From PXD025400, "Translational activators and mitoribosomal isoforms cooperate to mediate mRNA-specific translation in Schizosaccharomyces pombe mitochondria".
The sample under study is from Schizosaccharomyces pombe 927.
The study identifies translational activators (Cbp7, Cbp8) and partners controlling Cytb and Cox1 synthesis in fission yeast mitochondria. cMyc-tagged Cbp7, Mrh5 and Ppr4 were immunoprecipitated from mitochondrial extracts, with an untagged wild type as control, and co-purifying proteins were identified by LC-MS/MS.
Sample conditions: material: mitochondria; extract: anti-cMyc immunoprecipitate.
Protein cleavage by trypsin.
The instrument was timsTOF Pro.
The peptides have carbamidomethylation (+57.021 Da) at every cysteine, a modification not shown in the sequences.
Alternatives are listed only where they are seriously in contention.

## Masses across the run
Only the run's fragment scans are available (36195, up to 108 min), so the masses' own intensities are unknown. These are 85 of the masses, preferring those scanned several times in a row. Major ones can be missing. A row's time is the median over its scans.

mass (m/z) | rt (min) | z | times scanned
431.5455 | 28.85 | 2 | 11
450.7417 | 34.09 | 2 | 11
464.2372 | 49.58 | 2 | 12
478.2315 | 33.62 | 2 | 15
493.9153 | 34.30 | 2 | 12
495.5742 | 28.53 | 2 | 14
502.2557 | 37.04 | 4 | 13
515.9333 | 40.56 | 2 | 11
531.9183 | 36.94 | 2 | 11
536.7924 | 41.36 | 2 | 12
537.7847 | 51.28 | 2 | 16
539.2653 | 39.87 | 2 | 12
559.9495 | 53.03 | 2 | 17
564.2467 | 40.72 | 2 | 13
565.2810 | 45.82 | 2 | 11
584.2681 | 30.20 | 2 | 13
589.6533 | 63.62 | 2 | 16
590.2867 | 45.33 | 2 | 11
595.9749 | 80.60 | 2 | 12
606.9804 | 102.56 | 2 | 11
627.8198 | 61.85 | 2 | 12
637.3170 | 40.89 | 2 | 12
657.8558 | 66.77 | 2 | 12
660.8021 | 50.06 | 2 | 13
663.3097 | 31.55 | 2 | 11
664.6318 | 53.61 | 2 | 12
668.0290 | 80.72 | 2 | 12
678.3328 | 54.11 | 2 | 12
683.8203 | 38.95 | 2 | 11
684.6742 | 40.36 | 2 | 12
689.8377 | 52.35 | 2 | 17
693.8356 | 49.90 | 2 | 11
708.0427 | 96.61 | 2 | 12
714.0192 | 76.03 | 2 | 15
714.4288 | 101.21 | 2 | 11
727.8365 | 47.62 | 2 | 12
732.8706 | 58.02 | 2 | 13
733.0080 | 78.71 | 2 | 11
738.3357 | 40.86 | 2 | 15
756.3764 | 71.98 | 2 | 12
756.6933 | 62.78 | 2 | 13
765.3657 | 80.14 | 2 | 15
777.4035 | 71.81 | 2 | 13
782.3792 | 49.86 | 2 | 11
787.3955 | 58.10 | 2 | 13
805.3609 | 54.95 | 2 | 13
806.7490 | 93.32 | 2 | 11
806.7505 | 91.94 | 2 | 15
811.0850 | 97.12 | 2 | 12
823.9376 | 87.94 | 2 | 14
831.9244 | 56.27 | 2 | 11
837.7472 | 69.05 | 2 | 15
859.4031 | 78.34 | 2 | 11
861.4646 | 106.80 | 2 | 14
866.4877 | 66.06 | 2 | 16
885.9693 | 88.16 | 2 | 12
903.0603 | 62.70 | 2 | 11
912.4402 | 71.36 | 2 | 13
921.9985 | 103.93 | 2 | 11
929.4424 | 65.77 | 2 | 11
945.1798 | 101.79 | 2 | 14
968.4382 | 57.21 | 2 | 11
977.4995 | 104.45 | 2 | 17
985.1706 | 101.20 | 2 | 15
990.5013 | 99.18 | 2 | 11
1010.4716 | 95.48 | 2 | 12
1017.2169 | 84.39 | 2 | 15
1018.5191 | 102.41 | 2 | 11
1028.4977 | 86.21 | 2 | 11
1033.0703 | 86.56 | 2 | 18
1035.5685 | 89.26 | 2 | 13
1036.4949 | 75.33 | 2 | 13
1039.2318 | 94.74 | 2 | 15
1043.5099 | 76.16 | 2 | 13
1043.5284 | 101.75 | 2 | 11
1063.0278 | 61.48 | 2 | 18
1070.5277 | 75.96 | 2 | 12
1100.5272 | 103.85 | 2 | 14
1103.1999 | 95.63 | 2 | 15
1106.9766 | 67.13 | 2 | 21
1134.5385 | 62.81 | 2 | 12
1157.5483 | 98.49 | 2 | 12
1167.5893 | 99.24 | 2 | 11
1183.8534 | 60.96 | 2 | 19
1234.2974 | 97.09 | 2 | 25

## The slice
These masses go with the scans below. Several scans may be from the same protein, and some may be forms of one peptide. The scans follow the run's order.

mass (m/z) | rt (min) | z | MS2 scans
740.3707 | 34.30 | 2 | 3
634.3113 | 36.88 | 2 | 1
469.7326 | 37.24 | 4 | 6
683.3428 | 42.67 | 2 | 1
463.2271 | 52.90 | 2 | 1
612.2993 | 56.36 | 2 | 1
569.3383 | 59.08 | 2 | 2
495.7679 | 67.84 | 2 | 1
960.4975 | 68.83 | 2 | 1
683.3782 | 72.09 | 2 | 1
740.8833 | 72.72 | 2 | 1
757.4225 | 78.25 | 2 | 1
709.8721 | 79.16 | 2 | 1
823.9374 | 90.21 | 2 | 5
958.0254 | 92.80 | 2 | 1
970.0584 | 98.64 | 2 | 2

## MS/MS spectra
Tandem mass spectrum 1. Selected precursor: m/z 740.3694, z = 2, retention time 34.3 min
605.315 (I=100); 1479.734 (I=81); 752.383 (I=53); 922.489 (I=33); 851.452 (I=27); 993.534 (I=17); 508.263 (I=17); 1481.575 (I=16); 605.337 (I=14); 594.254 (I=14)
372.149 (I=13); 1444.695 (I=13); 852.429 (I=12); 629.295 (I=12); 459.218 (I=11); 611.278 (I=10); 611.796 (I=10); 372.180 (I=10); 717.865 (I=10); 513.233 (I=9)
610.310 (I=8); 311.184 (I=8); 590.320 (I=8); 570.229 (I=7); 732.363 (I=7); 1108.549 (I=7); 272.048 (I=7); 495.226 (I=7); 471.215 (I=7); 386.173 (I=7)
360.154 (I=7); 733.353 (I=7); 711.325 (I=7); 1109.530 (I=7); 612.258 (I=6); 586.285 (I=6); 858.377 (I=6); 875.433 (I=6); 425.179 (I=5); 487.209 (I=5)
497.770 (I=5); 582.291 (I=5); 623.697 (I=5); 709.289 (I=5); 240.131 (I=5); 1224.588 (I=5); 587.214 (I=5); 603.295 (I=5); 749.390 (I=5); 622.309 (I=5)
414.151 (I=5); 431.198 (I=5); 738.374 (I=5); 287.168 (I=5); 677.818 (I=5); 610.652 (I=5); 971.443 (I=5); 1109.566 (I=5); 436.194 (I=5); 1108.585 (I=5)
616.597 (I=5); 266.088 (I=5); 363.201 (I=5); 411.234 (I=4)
Sequences that fit:
#1 GTVNDAAVFPHHSK, 0.99
From: Succinate dehydrogenase [ubiquinone] cytochrome b small subunit, mitochondrial (sdh4, Q9P7X0)
Labelled peaks: b3-H2O = 240.13, int. NDAA = 372.15, int. PHH = 372.18, a5 = 459.22, b5 = 487.21, y4 = 508.26, y11-NH3++ = 603.30, y5 = 605.32, b7-H2O = 611.28, y11++ = 611.80, b7-NH3 = 612.26, b7 = 629.30, b8-NH3 = 711.33, y6 = 752.38, y7 = 851.45, b9 = 875.43, y8 = 922.49, y9 = 993.53, y10 = 1108.55, b11 = 1109.53, prec = 1479.73

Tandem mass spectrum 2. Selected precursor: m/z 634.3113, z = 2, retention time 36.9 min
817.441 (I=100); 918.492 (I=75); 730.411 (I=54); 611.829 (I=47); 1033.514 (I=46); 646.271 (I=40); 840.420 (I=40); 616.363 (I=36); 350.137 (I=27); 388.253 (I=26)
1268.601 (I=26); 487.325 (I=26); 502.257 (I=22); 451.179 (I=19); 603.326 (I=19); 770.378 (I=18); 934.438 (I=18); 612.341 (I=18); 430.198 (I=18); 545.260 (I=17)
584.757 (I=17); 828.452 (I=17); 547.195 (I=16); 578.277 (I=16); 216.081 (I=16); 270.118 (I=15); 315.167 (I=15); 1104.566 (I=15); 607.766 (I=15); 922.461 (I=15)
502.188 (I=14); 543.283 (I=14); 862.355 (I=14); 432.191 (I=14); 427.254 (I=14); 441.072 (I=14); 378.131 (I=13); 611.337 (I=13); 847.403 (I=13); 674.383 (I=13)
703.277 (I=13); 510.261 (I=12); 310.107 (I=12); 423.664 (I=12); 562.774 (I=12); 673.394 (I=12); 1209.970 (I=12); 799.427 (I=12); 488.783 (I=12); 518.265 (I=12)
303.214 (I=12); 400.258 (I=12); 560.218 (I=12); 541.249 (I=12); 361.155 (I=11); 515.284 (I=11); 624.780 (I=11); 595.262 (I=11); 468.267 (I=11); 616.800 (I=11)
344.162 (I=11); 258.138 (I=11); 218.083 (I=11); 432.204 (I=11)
Sequences that fit:
#1 YADTSGGEVIQK, 0.99
From: Guanine nucleotide-binding protein alpha-1 subunit (gpa1, P27584)
Labelled peaks: b3 = 350.14, y3 = 388.25, b4 = 451.18, y4 = 487.33, y5 = 616.36, y6 = 673.39, y7 = 730.41, y8-H2O = 799.43, y8 = 817.44, b9-H2O = 862.36, y9 = 918.49, y10 = 1033.51, y11 = 1104.57

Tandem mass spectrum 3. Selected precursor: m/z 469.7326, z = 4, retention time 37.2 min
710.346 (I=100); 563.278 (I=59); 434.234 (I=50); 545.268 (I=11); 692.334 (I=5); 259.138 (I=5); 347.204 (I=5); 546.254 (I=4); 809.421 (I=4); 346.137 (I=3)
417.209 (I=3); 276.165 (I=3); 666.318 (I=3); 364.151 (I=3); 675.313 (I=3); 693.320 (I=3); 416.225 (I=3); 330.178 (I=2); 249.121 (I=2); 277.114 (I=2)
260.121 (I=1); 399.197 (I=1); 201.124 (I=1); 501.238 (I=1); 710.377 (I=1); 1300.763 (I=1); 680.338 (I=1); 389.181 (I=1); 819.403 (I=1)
Sequences that fit: unknown

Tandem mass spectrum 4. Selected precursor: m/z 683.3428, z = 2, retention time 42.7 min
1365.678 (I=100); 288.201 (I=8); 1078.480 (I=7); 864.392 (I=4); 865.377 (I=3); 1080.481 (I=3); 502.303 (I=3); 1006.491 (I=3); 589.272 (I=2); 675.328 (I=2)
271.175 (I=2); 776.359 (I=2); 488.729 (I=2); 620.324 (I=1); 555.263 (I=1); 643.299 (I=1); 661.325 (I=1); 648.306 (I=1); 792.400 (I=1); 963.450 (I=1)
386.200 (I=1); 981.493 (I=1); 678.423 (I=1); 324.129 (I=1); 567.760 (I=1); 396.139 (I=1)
Sequences that fit: unassigned

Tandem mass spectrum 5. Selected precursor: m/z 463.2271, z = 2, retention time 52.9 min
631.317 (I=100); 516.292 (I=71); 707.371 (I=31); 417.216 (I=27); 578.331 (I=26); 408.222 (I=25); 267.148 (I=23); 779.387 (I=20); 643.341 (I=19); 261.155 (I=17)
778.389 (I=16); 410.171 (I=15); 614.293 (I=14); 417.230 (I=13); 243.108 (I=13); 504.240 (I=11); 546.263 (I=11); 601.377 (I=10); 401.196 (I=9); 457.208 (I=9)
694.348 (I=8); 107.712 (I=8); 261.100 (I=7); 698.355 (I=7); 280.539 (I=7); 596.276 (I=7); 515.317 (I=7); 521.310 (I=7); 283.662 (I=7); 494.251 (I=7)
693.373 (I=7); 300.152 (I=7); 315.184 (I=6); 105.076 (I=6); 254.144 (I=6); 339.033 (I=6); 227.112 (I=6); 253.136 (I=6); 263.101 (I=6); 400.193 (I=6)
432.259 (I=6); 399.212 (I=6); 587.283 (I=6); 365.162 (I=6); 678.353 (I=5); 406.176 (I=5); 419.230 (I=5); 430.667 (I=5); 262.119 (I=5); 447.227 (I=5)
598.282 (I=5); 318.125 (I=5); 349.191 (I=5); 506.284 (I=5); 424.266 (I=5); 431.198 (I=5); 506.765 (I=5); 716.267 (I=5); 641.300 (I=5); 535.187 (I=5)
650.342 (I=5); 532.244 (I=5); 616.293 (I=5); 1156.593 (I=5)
Sequences that fit:
#1 FFDVGGQR, 0.98
From: Guanine nucleotide-binding protein alpha-1 subunit (gpa1, P27584)
Labelled peaks: int. GGQ = 243.11, a2 = 267.15, y4-H2O = 399.21, y4-NH3 = 400.19, b3 = 410.17, y4 = 417.22, y5 = 516.29, y6-NH3 = 614.29, y6 = 631.32, y7 = 778.39

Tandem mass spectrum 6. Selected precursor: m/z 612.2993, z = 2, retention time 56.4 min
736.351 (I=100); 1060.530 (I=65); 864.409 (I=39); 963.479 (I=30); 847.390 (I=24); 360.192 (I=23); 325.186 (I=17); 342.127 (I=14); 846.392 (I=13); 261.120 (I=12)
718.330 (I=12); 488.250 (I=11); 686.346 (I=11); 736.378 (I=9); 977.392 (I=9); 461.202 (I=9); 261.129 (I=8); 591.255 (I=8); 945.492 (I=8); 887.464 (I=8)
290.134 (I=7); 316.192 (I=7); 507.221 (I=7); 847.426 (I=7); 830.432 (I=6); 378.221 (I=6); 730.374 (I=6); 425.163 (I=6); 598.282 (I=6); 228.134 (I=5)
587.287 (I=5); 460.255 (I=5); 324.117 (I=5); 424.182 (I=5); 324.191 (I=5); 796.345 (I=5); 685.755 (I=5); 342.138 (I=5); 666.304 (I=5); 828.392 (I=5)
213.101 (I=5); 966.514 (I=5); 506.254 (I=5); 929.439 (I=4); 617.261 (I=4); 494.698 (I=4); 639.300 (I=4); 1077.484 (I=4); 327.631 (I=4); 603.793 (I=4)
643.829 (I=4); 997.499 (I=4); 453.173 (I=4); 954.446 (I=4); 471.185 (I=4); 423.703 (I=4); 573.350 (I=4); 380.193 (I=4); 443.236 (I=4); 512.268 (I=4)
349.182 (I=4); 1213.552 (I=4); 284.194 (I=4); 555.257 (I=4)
Sequences that fit:
#1 YPVQPDEFTK, 0.99
From: Mitochondrial Rho GTPase 1 (gem1, O59781)
Labelled peaks: int. VQ = 228.13, b2 = 261.12, int. PDE-H2O = 324.12, int. PVQ = 325.19, int. PDE = 342.13, b3 = 360.19, y7-H2O++ = 423.70, a4 = 460.26, b4 = 488.25, prec-NH3++ = 603.79, y5 = 639.30, y6 = 736.35, y7-H2O = 846.39, y7-NH3 = 847.39, y7 = 864.41, y8 = 963.48, y9 = 1060.53, b9 = 1077.48

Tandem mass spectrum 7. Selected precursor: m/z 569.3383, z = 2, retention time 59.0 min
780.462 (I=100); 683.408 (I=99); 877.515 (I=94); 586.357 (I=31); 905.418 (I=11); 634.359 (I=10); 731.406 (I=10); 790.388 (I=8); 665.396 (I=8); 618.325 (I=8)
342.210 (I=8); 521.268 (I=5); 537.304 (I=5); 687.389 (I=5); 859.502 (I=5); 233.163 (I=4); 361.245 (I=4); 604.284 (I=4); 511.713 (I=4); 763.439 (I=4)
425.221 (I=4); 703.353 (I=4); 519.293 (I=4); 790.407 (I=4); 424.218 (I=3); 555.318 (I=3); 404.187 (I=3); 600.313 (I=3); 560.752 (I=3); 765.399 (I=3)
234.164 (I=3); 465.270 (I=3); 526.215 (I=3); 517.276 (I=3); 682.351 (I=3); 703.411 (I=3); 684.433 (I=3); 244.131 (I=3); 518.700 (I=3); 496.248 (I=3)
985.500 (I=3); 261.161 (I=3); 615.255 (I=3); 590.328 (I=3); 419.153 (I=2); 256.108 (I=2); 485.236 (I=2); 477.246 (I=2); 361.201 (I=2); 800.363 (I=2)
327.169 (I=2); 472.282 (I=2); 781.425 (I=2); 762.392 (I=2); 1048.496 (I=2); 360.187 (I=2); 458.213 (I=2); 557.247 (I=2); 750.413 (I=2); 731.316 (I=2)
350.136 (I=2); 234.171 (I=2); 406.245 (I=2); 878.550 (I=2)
Sequences that fit:
#1 IFPPPPQTIK, 0.99
From: Succinate dehydrogenase [ubiquinone] cytochrome b small subunit, mitochondrial (sdh4, Q9P7X0)
Labelled peaks: a2 = 233.16, b2 = 261.16, int. PQT = 327.17, y6++ = 342.21, y3 = 361.25, int. PPQT = 424.22, y4-NH3 = 472.28, int. PPPPQ = 517.28, int. PPQTI = 537.30, y5 = 586.36, int. PPPPQT = 618.33, int. PPPQTI = 634.36, y6-H2O = 665.40, y6 = 683.41, y7-NH3 = 763.44, y7 = 780.46, y8-H2O = 859.50, y8 = 877.52
Likely interfering peptide: SFDSVENWR (2+, m/z 570.26): b3 = 350.14, y2 = 361.20, y4 = 604.28, y5 = 703.35, y6 = 790.39, y7 = 905.42

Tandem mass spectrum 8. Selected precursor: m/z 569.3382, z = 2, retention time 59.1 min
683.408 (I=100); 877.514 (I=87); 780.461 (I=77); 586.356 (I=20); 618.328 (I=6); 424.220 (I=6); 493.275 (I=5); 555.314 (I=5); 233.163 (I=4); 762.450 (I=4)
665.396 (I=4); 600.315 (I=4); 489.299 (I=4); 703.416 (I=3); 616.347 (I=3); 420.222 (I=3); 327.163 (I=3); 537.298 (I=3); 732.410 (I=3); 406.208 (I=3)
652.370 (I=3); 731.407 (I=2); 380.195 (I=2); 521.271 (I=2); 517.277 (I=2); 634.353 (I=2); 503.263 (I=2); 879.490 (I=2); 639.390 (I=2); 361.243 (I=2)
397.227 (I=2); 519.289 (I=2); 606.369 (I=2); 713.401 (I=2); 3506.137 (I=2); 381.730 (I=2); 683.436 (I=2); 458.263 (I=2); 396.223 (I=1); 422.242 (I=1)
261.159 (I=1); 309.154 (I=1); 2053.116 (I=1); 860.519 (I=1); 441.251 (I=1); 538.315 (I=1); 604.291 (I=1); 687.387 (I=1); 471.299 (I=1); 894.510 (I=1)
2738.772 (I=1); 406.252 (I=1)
Same precursor as scan 7 and at about the same time. The peaks in common include scan 7's b2, y3, y5, y6, y7 and y8.
Sequences that fit:
#1 IFPPPPQTIK, 0.99
From: Succinate dehydrogenase [ubiquinone] cytochrome b small subunit, mitochondrial (sdh4, Q9P7X0)
Labelled peaks: a2 = 233.16, b2 = 261.16, y3 = 361.24, y7-H2O++ = 381.73, int. PPPQ = 420.22, int. PPQT = 424.22, y4 = 489.30, int. PPPPQ = 517.28, int. PPPQT = 521.27, y5 = 586.36, int. PPPPQT = 618.33, int. PPPQTI = 634.35, y6-H2O = 665.40, y6 = 683.41, y7-H2O = 762.45, y7 = 780.46, y8 = 877.51

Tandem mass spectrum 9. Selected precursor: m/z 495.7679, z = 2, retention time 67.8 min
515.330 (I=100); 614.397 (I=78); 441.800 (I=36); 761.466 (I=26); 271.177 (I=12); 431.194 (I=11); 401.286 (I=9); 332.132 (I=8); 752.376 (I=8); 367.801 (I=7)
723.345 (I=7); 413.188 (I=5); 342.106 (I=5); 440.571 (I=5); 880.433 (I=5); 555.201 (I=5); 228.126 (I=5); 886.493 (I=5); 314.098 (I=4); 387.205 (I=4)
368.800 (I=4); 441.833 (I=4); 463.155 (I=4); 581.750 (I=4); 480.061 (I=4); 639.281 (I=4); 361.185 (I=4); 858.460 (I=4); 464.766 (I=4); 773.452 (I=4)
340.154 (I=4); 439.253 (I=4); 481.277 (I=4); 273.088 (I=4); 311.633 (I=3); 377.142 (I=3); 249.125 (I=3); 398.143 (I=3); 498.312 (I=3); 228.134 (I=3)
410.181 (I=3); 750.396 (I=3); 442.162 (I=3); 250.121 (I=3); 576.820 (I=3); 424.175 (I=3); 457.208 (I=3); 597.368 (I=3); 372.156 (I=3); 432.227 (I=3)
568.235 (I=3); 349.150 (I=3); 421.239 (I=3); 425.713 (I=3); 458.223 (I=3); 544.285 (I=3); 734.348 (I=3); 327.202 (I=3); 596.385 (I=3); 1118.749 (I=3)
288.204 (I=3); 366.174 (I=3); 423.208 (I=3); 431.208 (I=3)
Sequences that fit:
#1 DNFVNIIR, 0.99
From: Putative lipoate-protein ligase A (aim22, O13629)
Labelled peaks: int. NI = 228.13, y2-NH3 = 271.18, y2 = 288.20, int. VNI = 327.20, a3 = 349.15, int. NFV = 361.19, b3 = 377.14, y3 = 401.29, y4 = 515.33, y5-NH3 = 597.37, y5 = 614.40, y6 = 761.47

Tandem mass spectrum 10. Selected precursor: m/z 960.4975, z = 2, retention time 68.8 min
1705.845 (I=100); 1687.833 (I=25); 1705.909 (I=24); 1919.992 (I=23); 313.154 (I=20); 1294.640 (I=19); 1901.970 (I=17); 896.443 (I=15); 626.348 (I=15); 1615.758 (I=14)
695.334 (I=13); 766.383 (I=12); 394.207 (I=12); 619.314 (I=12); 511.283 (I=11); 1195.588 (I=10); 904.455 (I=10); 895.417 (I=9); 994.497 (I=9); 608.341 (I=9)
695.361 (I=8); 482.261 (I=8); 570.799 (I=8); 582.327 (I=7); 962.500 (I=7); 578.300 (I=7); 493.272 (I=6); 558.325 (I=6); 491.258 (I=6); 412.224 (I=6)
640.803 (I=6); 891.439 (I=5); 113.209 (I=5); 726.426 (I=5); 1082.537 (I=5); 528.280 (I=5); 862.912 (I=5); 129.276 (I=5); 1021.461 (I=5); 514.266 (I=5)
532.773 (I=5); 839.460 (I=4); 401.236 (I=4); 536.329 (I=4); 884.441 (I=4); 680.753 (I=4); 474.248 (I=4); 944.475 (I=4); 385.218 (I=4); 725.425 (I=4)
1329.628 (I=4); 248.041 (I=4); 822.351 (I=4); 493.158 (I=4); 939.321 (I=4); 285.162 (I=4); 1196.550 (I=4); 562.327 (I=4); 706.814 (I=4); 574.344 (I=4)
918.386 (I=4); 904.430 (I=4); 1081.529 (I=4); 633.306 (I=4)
Sequences that fit:
#1 LTPNTVVNSVEFQSTQR, 0.99
From: Mitochondrial Rho GTPase 1 (gem1, O59781)
Labelled peaks: y4 = 491.26, b6-H2O = 608.34, y5 = 619.31, b6 = 626.35, b7 = 725.43, y6 = 766.38, b8 = 839.46, y7 = 895.42, y8 = 994.50, y9 = 1081.53, y10 = 1195.59, y11 = 1294.64, y15-H2O = 1687.83, y15 = 1705.85, prec = 1919.99

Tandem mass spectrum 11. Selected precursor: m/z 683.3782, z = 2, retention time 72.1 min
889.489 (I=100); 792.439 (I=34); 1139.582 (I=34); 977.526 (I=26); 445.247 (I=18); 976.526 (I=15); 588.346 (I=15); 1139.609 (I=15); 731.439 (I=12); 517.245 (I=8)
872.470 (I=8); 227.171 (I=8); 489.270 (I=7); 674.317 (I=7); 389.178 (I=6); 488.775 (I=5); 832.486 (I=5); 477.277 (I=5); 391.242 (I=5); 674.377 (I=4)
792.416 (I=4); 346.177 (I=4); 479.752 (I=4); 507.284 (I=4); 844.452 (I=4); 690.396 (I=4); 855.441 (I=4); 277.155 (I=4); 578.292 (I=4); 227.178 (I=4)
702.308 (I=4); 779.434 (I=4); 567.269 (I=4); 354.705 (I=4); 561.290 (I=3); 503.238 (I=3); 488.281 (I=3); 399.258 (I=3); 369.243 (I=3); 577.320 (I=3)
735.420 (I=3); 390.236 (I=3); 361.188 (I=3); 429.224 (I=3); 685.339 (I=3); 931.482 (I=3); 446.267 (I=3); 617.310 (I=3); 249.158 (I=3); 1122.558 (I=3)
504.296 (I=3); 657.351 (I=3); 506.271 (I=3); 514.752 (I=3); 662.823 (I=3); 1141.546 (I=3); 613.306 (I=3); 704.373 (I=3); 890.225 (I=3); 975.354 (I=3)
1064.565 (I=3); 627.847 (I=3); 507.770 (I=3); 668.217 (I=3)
Sequences that fit:
#1 LLYSPGFSQVVR, 0.99
From: Guanine nucleotide-binding protein alpha-1 subunit (gpa1, P27584)
Labelled peaks: b2 = 227.18, int. LY = 277.16, b3 = 390.24, y8++ = 445.25, b4 = 477.28, y9-H2O++ = 479.75, int. PGFSQ = 517.25, y10-H2O++ = 561.29, y5 = 588.35, prec-H2O++ = 674.38, y6 = 735.42, y7 = 792.44, y8-NH3 = 872.47, y8 = 889.49, y9 = 976.53, y10-NH3 = 1122.56, y10 = 1139.58

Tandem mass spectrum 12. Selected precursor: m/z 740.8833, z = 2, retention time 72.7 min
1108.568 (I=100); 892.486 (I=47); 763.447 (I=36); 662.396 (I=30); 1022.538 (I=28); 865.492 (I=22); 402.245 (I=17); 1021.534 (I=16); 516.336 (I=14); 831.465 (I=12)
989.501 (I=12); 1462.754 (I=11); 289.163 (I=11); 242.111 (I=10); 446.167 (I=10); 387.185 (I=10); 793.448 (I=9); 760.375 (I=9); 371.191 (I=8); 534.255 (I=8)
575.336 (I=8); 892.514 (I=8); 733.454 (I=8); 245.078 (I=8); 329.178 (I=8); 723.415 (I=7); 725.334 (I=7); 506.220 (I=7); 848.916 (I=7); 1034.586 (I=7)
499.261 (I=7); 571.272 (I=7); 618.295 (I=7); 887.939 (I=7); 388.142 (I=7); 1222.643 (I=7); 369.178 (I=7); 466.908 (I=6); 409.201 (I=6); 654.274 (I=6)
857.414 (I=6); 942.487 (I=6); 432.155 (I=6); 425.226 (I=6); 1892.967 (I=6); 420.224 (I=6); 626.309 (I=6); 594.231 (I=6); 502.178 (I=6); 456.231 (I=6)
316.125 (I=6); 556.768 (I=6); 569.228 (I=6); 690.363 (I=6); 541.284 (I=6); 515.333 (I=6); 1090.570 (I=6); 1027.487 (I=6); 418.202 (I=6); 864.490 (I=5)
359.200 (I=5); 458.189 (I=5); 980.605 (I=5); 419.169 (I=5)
Sequences that fit:
#1 TTGISEETFLLNR, 0.99
From: Guanine nucleotide-binding protein alpha-1 subunit (gpa1, P27584)
Labelled peaks: b3-H2O = 242.11, y2 = 289.16, int. GISE = 387.19, y3 = 402.25, y4 = 515.33, b6-H2O = 571.27, y5 = 662.40, y12++ = 690.36, y6 = 763.45, y7 = 892.49, y8 = 1021.53, y9 = 1108.57
Likely interfering peptide: AEDEGIAAVEYIAK (2+, m/z 739.87): b5 = 502.18, y7 = 793.45, y8 = 864.49, y10 = 1034.59

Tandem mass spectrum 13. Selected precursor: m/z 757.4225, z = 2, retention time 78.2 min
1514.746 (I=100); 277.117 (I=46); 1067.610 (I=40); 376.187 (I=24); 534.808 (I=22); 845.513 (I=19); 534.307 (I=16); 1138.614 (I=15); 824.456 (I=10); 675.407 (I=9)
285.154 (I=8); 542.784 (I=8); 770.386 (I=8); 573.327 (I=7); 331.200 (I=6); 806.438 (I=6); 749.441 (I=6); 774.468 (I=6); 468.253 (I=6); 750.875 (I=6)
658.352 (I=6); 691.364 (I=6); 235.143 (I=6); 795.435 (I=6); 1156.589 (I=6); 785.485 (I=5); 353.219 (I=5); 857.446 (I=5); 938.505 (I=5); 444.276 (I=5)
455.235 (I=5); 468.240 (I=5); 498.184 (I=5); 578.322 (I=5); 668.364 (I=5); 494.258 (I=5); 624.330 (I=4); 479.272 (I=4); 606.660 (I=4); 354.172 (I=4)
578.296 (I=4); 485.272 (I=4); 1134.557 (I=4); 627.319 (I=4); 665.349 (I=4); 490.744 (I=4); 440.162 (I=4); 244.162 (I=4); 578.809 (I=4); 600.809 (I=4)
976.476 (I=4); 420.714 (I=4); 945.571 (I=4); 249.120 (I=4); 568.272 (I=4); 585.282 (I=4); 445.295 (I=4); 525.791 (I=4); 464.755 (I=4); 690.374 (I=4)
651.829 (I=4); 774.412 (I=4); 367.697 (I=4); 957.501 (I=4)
Sequences that fit:
#1 FEVAPGQIVELSPK, 0.99
From: Mitochondrial Rho GTPase 1 (gem1, O59781)
Labelled peaks: y2 = 244.16, a2 = 249.12, b2 = 277.12, y3 = 331.20, b3 = 376.19, y4 = 444.28, y10-NH3++ = 525.79, y10++ = 534.31, y5 = 573.33, y7 = 785.49, y10 = 1067.61

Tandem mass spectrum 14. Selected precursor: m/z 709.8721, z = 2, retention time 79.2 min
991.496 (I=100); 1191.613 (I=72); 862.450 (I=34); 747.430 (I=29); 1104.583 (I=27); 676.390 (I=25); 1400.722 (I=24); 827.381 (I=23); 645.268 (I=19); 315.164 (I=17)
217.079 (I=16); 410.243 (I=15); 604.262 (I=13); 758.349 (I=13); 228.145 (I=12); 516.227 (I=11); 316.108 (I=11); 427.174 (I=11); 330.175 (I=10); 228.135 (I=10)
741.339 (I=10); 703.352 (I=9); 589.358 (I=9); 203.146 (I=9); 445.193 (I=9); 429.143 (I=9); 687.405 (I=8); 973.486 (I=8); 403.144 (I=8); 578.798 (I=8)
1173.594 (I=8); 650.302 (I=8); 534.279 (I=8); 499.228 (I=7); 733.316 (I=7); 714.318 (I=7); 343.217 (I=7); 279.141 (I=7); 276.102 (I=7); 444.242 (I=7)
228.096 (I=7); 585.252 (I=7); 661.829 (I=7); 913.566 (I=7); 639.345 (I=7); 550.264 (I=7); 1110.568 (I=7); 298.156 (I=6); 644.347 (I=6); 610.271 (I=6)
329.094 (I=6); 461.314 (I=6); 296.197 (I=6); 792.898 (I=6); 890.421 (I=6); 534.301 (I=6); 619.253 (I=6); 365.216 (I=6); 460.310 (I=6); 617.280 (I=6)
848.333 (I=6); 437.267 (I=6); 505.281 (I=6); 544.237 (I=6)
Sequences that fit:
#1 NLSIEDASEILSK, 0.99
From: Mitochondrial Rho GTPase 1 (gem1, O59781)
Labelled peaks: b2 = 228.14, b3 = 315.16, y7-H2O++ = 365.22, int. EDAS = 403.14, b4-H2O = 410.24, int. SIED = 445.19, y4 = 460.31, y5 = 589.36, y12-NH3++ = 644.35, y6 = 676.39, y7 = 747.43, y8 = 862.45, y9-H2O = 973.49, y9 = 991.50, y10 = 1104.58, y11-H2O = 1173.59, y11 = 1191.61

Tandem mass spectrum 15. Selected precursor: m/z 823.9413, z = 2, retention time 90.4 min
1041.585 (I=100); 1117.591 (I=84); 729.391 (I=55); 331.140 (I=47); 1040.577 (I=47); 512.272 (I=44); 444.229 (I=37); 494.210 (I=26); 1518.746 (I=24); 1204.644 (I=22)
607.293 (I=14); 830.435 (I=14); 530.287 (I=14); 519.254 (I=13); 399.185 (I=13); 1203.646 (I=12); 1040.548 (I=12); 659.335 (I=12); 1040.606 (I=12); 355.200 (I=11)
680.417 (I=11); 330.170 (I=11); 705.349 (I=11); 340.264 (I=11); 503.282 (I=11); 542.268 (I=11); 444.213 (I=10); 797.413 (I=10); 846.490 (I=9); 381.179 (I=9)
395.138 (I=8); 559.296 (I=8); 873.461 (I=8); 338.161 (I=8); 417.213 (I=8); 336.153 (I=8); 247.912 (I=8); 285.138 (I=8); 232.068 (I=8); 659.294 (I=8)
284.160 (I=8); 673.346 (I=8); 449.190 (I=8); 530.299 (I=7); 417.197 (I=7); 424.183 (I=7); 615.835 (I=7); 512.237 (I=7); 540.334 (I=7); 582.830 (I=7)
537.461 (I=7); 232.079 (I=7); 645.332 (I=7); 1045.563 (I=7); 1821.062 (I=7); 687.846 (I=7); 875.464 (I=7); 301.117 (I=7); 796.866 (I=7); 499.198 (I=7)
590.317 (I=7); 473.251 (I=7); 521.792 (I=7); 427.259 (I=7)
Sequences that fit:
#1 ACVIYPITPLWDAK, 0.99
From: Mitochondrial Rho GTPase 1 (gem1, O59781)
Labelled peaks: b2 = 232.08, b3 = 331.14, b4 = 444.23, y9-NH3++ = 512.27, y4 = 519.25, b5 = 607.29, y6 = 729.39, y7 = 830.44, y9 = 1040.58, y10 = 1203.65
Likely interfering peptide: TDISLPFITADATGPK (2+, m/z 823.94): b4 = 417.20, y7 = 659.34, y9 = 873.46, y11 = 1117.59

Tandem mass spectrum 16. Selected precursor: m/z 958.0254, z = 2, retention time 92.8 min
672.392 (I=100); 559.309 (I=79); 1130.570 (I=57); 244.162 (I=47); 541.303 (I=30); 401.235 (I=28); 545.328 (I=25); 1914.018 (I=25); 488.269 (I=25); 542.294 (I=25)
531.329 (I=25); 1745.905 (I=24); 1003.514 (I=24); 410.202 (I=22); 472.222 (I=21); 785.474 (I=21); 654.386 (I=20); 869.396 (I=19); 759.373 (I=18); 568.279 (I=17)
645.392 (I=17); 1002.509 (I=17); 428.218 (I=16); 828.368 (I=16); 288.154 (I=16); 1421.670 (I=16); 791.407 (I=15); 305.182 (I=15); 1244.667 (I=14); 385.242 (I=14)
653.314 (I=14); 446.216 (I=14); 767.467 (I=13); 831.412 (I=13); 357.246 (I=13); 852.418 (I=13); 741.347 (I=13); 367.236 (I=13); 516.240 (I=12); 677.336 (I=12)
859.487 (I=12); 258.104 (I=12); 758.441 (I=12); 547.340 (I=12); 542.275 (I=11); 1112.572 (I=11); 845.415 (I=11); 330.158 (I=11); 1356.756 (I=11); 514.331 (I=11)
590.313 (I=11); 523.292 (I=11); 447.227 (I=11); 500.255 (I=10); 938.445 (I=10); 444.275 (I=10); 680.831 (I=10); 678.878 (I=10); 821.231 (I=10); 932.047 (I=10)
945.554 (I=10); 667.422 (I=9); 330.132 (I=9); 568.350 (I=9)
Sequences that fit:
#1 SSLISALIQEDNVTSIPK, 0.99
From: Mitochondrial Rho GTPase 1 (gem1, O59781)
Labelled peaks: y2 = 244.16, b3 = 288.15, y3 = 357.25, int. LISA = 385.24, b4 = 401.24, y4 = 444.28, b5 = 488.27, b6-H2O = 541.30, y5 = 545.33, b6 = 559.31, b7-H2O = 654.39, b7 = 672.39, y12++ = 678.88, y7 = 758.44, b8-H2O = 767.47, b8 = 785.47, y9 = 1002.51, y10-H2O = 1112.57, y10 = 1130.57, y12 = 1356.76

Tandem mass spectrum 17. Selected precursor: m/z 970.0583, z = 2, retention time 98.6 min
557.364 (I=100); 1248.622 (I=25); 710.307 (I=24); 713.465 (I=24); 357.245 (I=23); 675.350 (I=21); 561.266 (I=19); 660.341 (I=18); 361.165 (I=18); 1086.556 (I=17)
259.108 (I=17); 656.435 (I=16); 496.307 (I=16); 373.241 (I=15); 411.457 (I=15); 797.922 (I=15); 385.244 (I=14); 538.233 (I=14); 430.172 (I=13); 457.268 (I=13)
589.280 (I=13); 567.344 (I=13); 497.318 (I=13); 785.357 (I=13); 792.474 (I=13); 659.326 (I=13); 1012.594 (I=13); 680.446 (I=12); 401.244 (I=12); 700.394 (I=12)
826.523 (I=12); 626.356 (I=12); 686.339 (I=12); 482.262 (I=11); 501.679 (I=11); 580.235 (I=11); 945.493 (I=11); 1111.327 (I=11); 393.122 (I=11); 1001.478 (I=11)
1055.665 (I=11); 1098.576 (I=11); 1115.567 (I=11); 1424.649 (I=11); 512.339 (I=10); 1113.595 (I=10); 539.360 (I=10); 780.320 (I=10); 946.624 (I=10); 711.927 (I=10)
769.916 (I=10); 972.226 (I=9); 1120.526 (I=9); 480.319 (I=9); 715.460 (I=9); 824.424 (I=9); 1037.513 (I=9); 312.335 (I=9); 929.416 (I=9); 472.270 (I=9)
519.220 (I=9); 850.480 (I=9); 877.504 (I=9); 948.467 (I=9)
Sequences that fit:
#1 SVITLEQNDLLGVPSILK, 0.90
From: Putative lipoate-protein ligase A (aim22, O13629)
Labelled peaks: b4 = 401.24, int. ITLE = 457.27, b5-H2O = 496.31, y5-H2O = 539.36, y5 = 557.36, y6 = 656.44, y7 = 713.47, y8 = 826.52, b10 = 1113.60

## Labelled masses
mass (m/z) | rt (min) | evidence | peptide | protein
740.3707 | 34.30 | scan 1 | GTVNDAAVFPHHSK | sdh4
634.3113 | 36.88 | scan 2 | YADTSGGEVIQK | gpa1
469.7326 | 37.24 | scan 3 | unknown | -
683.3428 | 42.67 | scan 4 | unknown | -
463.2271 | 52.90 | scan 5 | FFDVGGQR | gpa1
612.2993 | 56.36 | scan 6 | YPVQPDEFTK | gem1
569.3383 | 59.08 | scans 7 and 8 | IFPPPPQTIK | sdh4
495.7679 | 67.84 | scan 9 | DNFVNIIR | aim22
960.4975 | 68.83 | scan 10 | LTPNTVVNSVEFQSTQR | gem1
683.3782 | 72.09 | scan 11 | LLYSPGFSQVVR | gpa1
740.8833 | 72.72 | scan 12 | TTGISEETFLLNR | gpa1
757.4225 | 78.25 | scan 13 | FEVAPGQIVELSPK | gem1
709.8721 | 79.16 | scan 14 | NLSIEDASEILSK | gem1
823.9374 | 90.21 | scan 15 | ACVIYPITPLWDAK | gem1
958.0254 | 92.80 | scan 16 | SSLISALIQEDNVTSIPK | gem1
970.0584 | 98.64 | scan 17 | SVITLEQNDLLGVPSILK | aim22

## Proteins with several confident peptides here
- Scans 1, 7 and 8: 2 peptides of Succinate dehydrogenase [ubiquinone] cytochrome b small subunit, mitochondrial (sdh4, Q9P7X0). These scans cover residues 31-54 of its 159 residues.
- Scans 2, 5, 11 and 12: 4 peptides of Guanine nucleotide-binding protein alpha-1 subunit (gpa1, P27584). These scans cover residues 8-19, 96-107, 221-233 and 238-245 of its 407 residues.
- Scans 6, 10, 13, 14, 15 and 16: 6 peptides of Mitochondrial Rho GTPase 1 (gem1, O59781). These scans cover residues 17-34, 164-177, 220-232, 291-304, 449-465 and 538-547 of its 630 residues.
- Scans 9 and 17: 2 peptides of Putative lipoate-protein ligase A (aim22, O13629). These scans cover residues 83-90 and 251-268 of its 363 residues.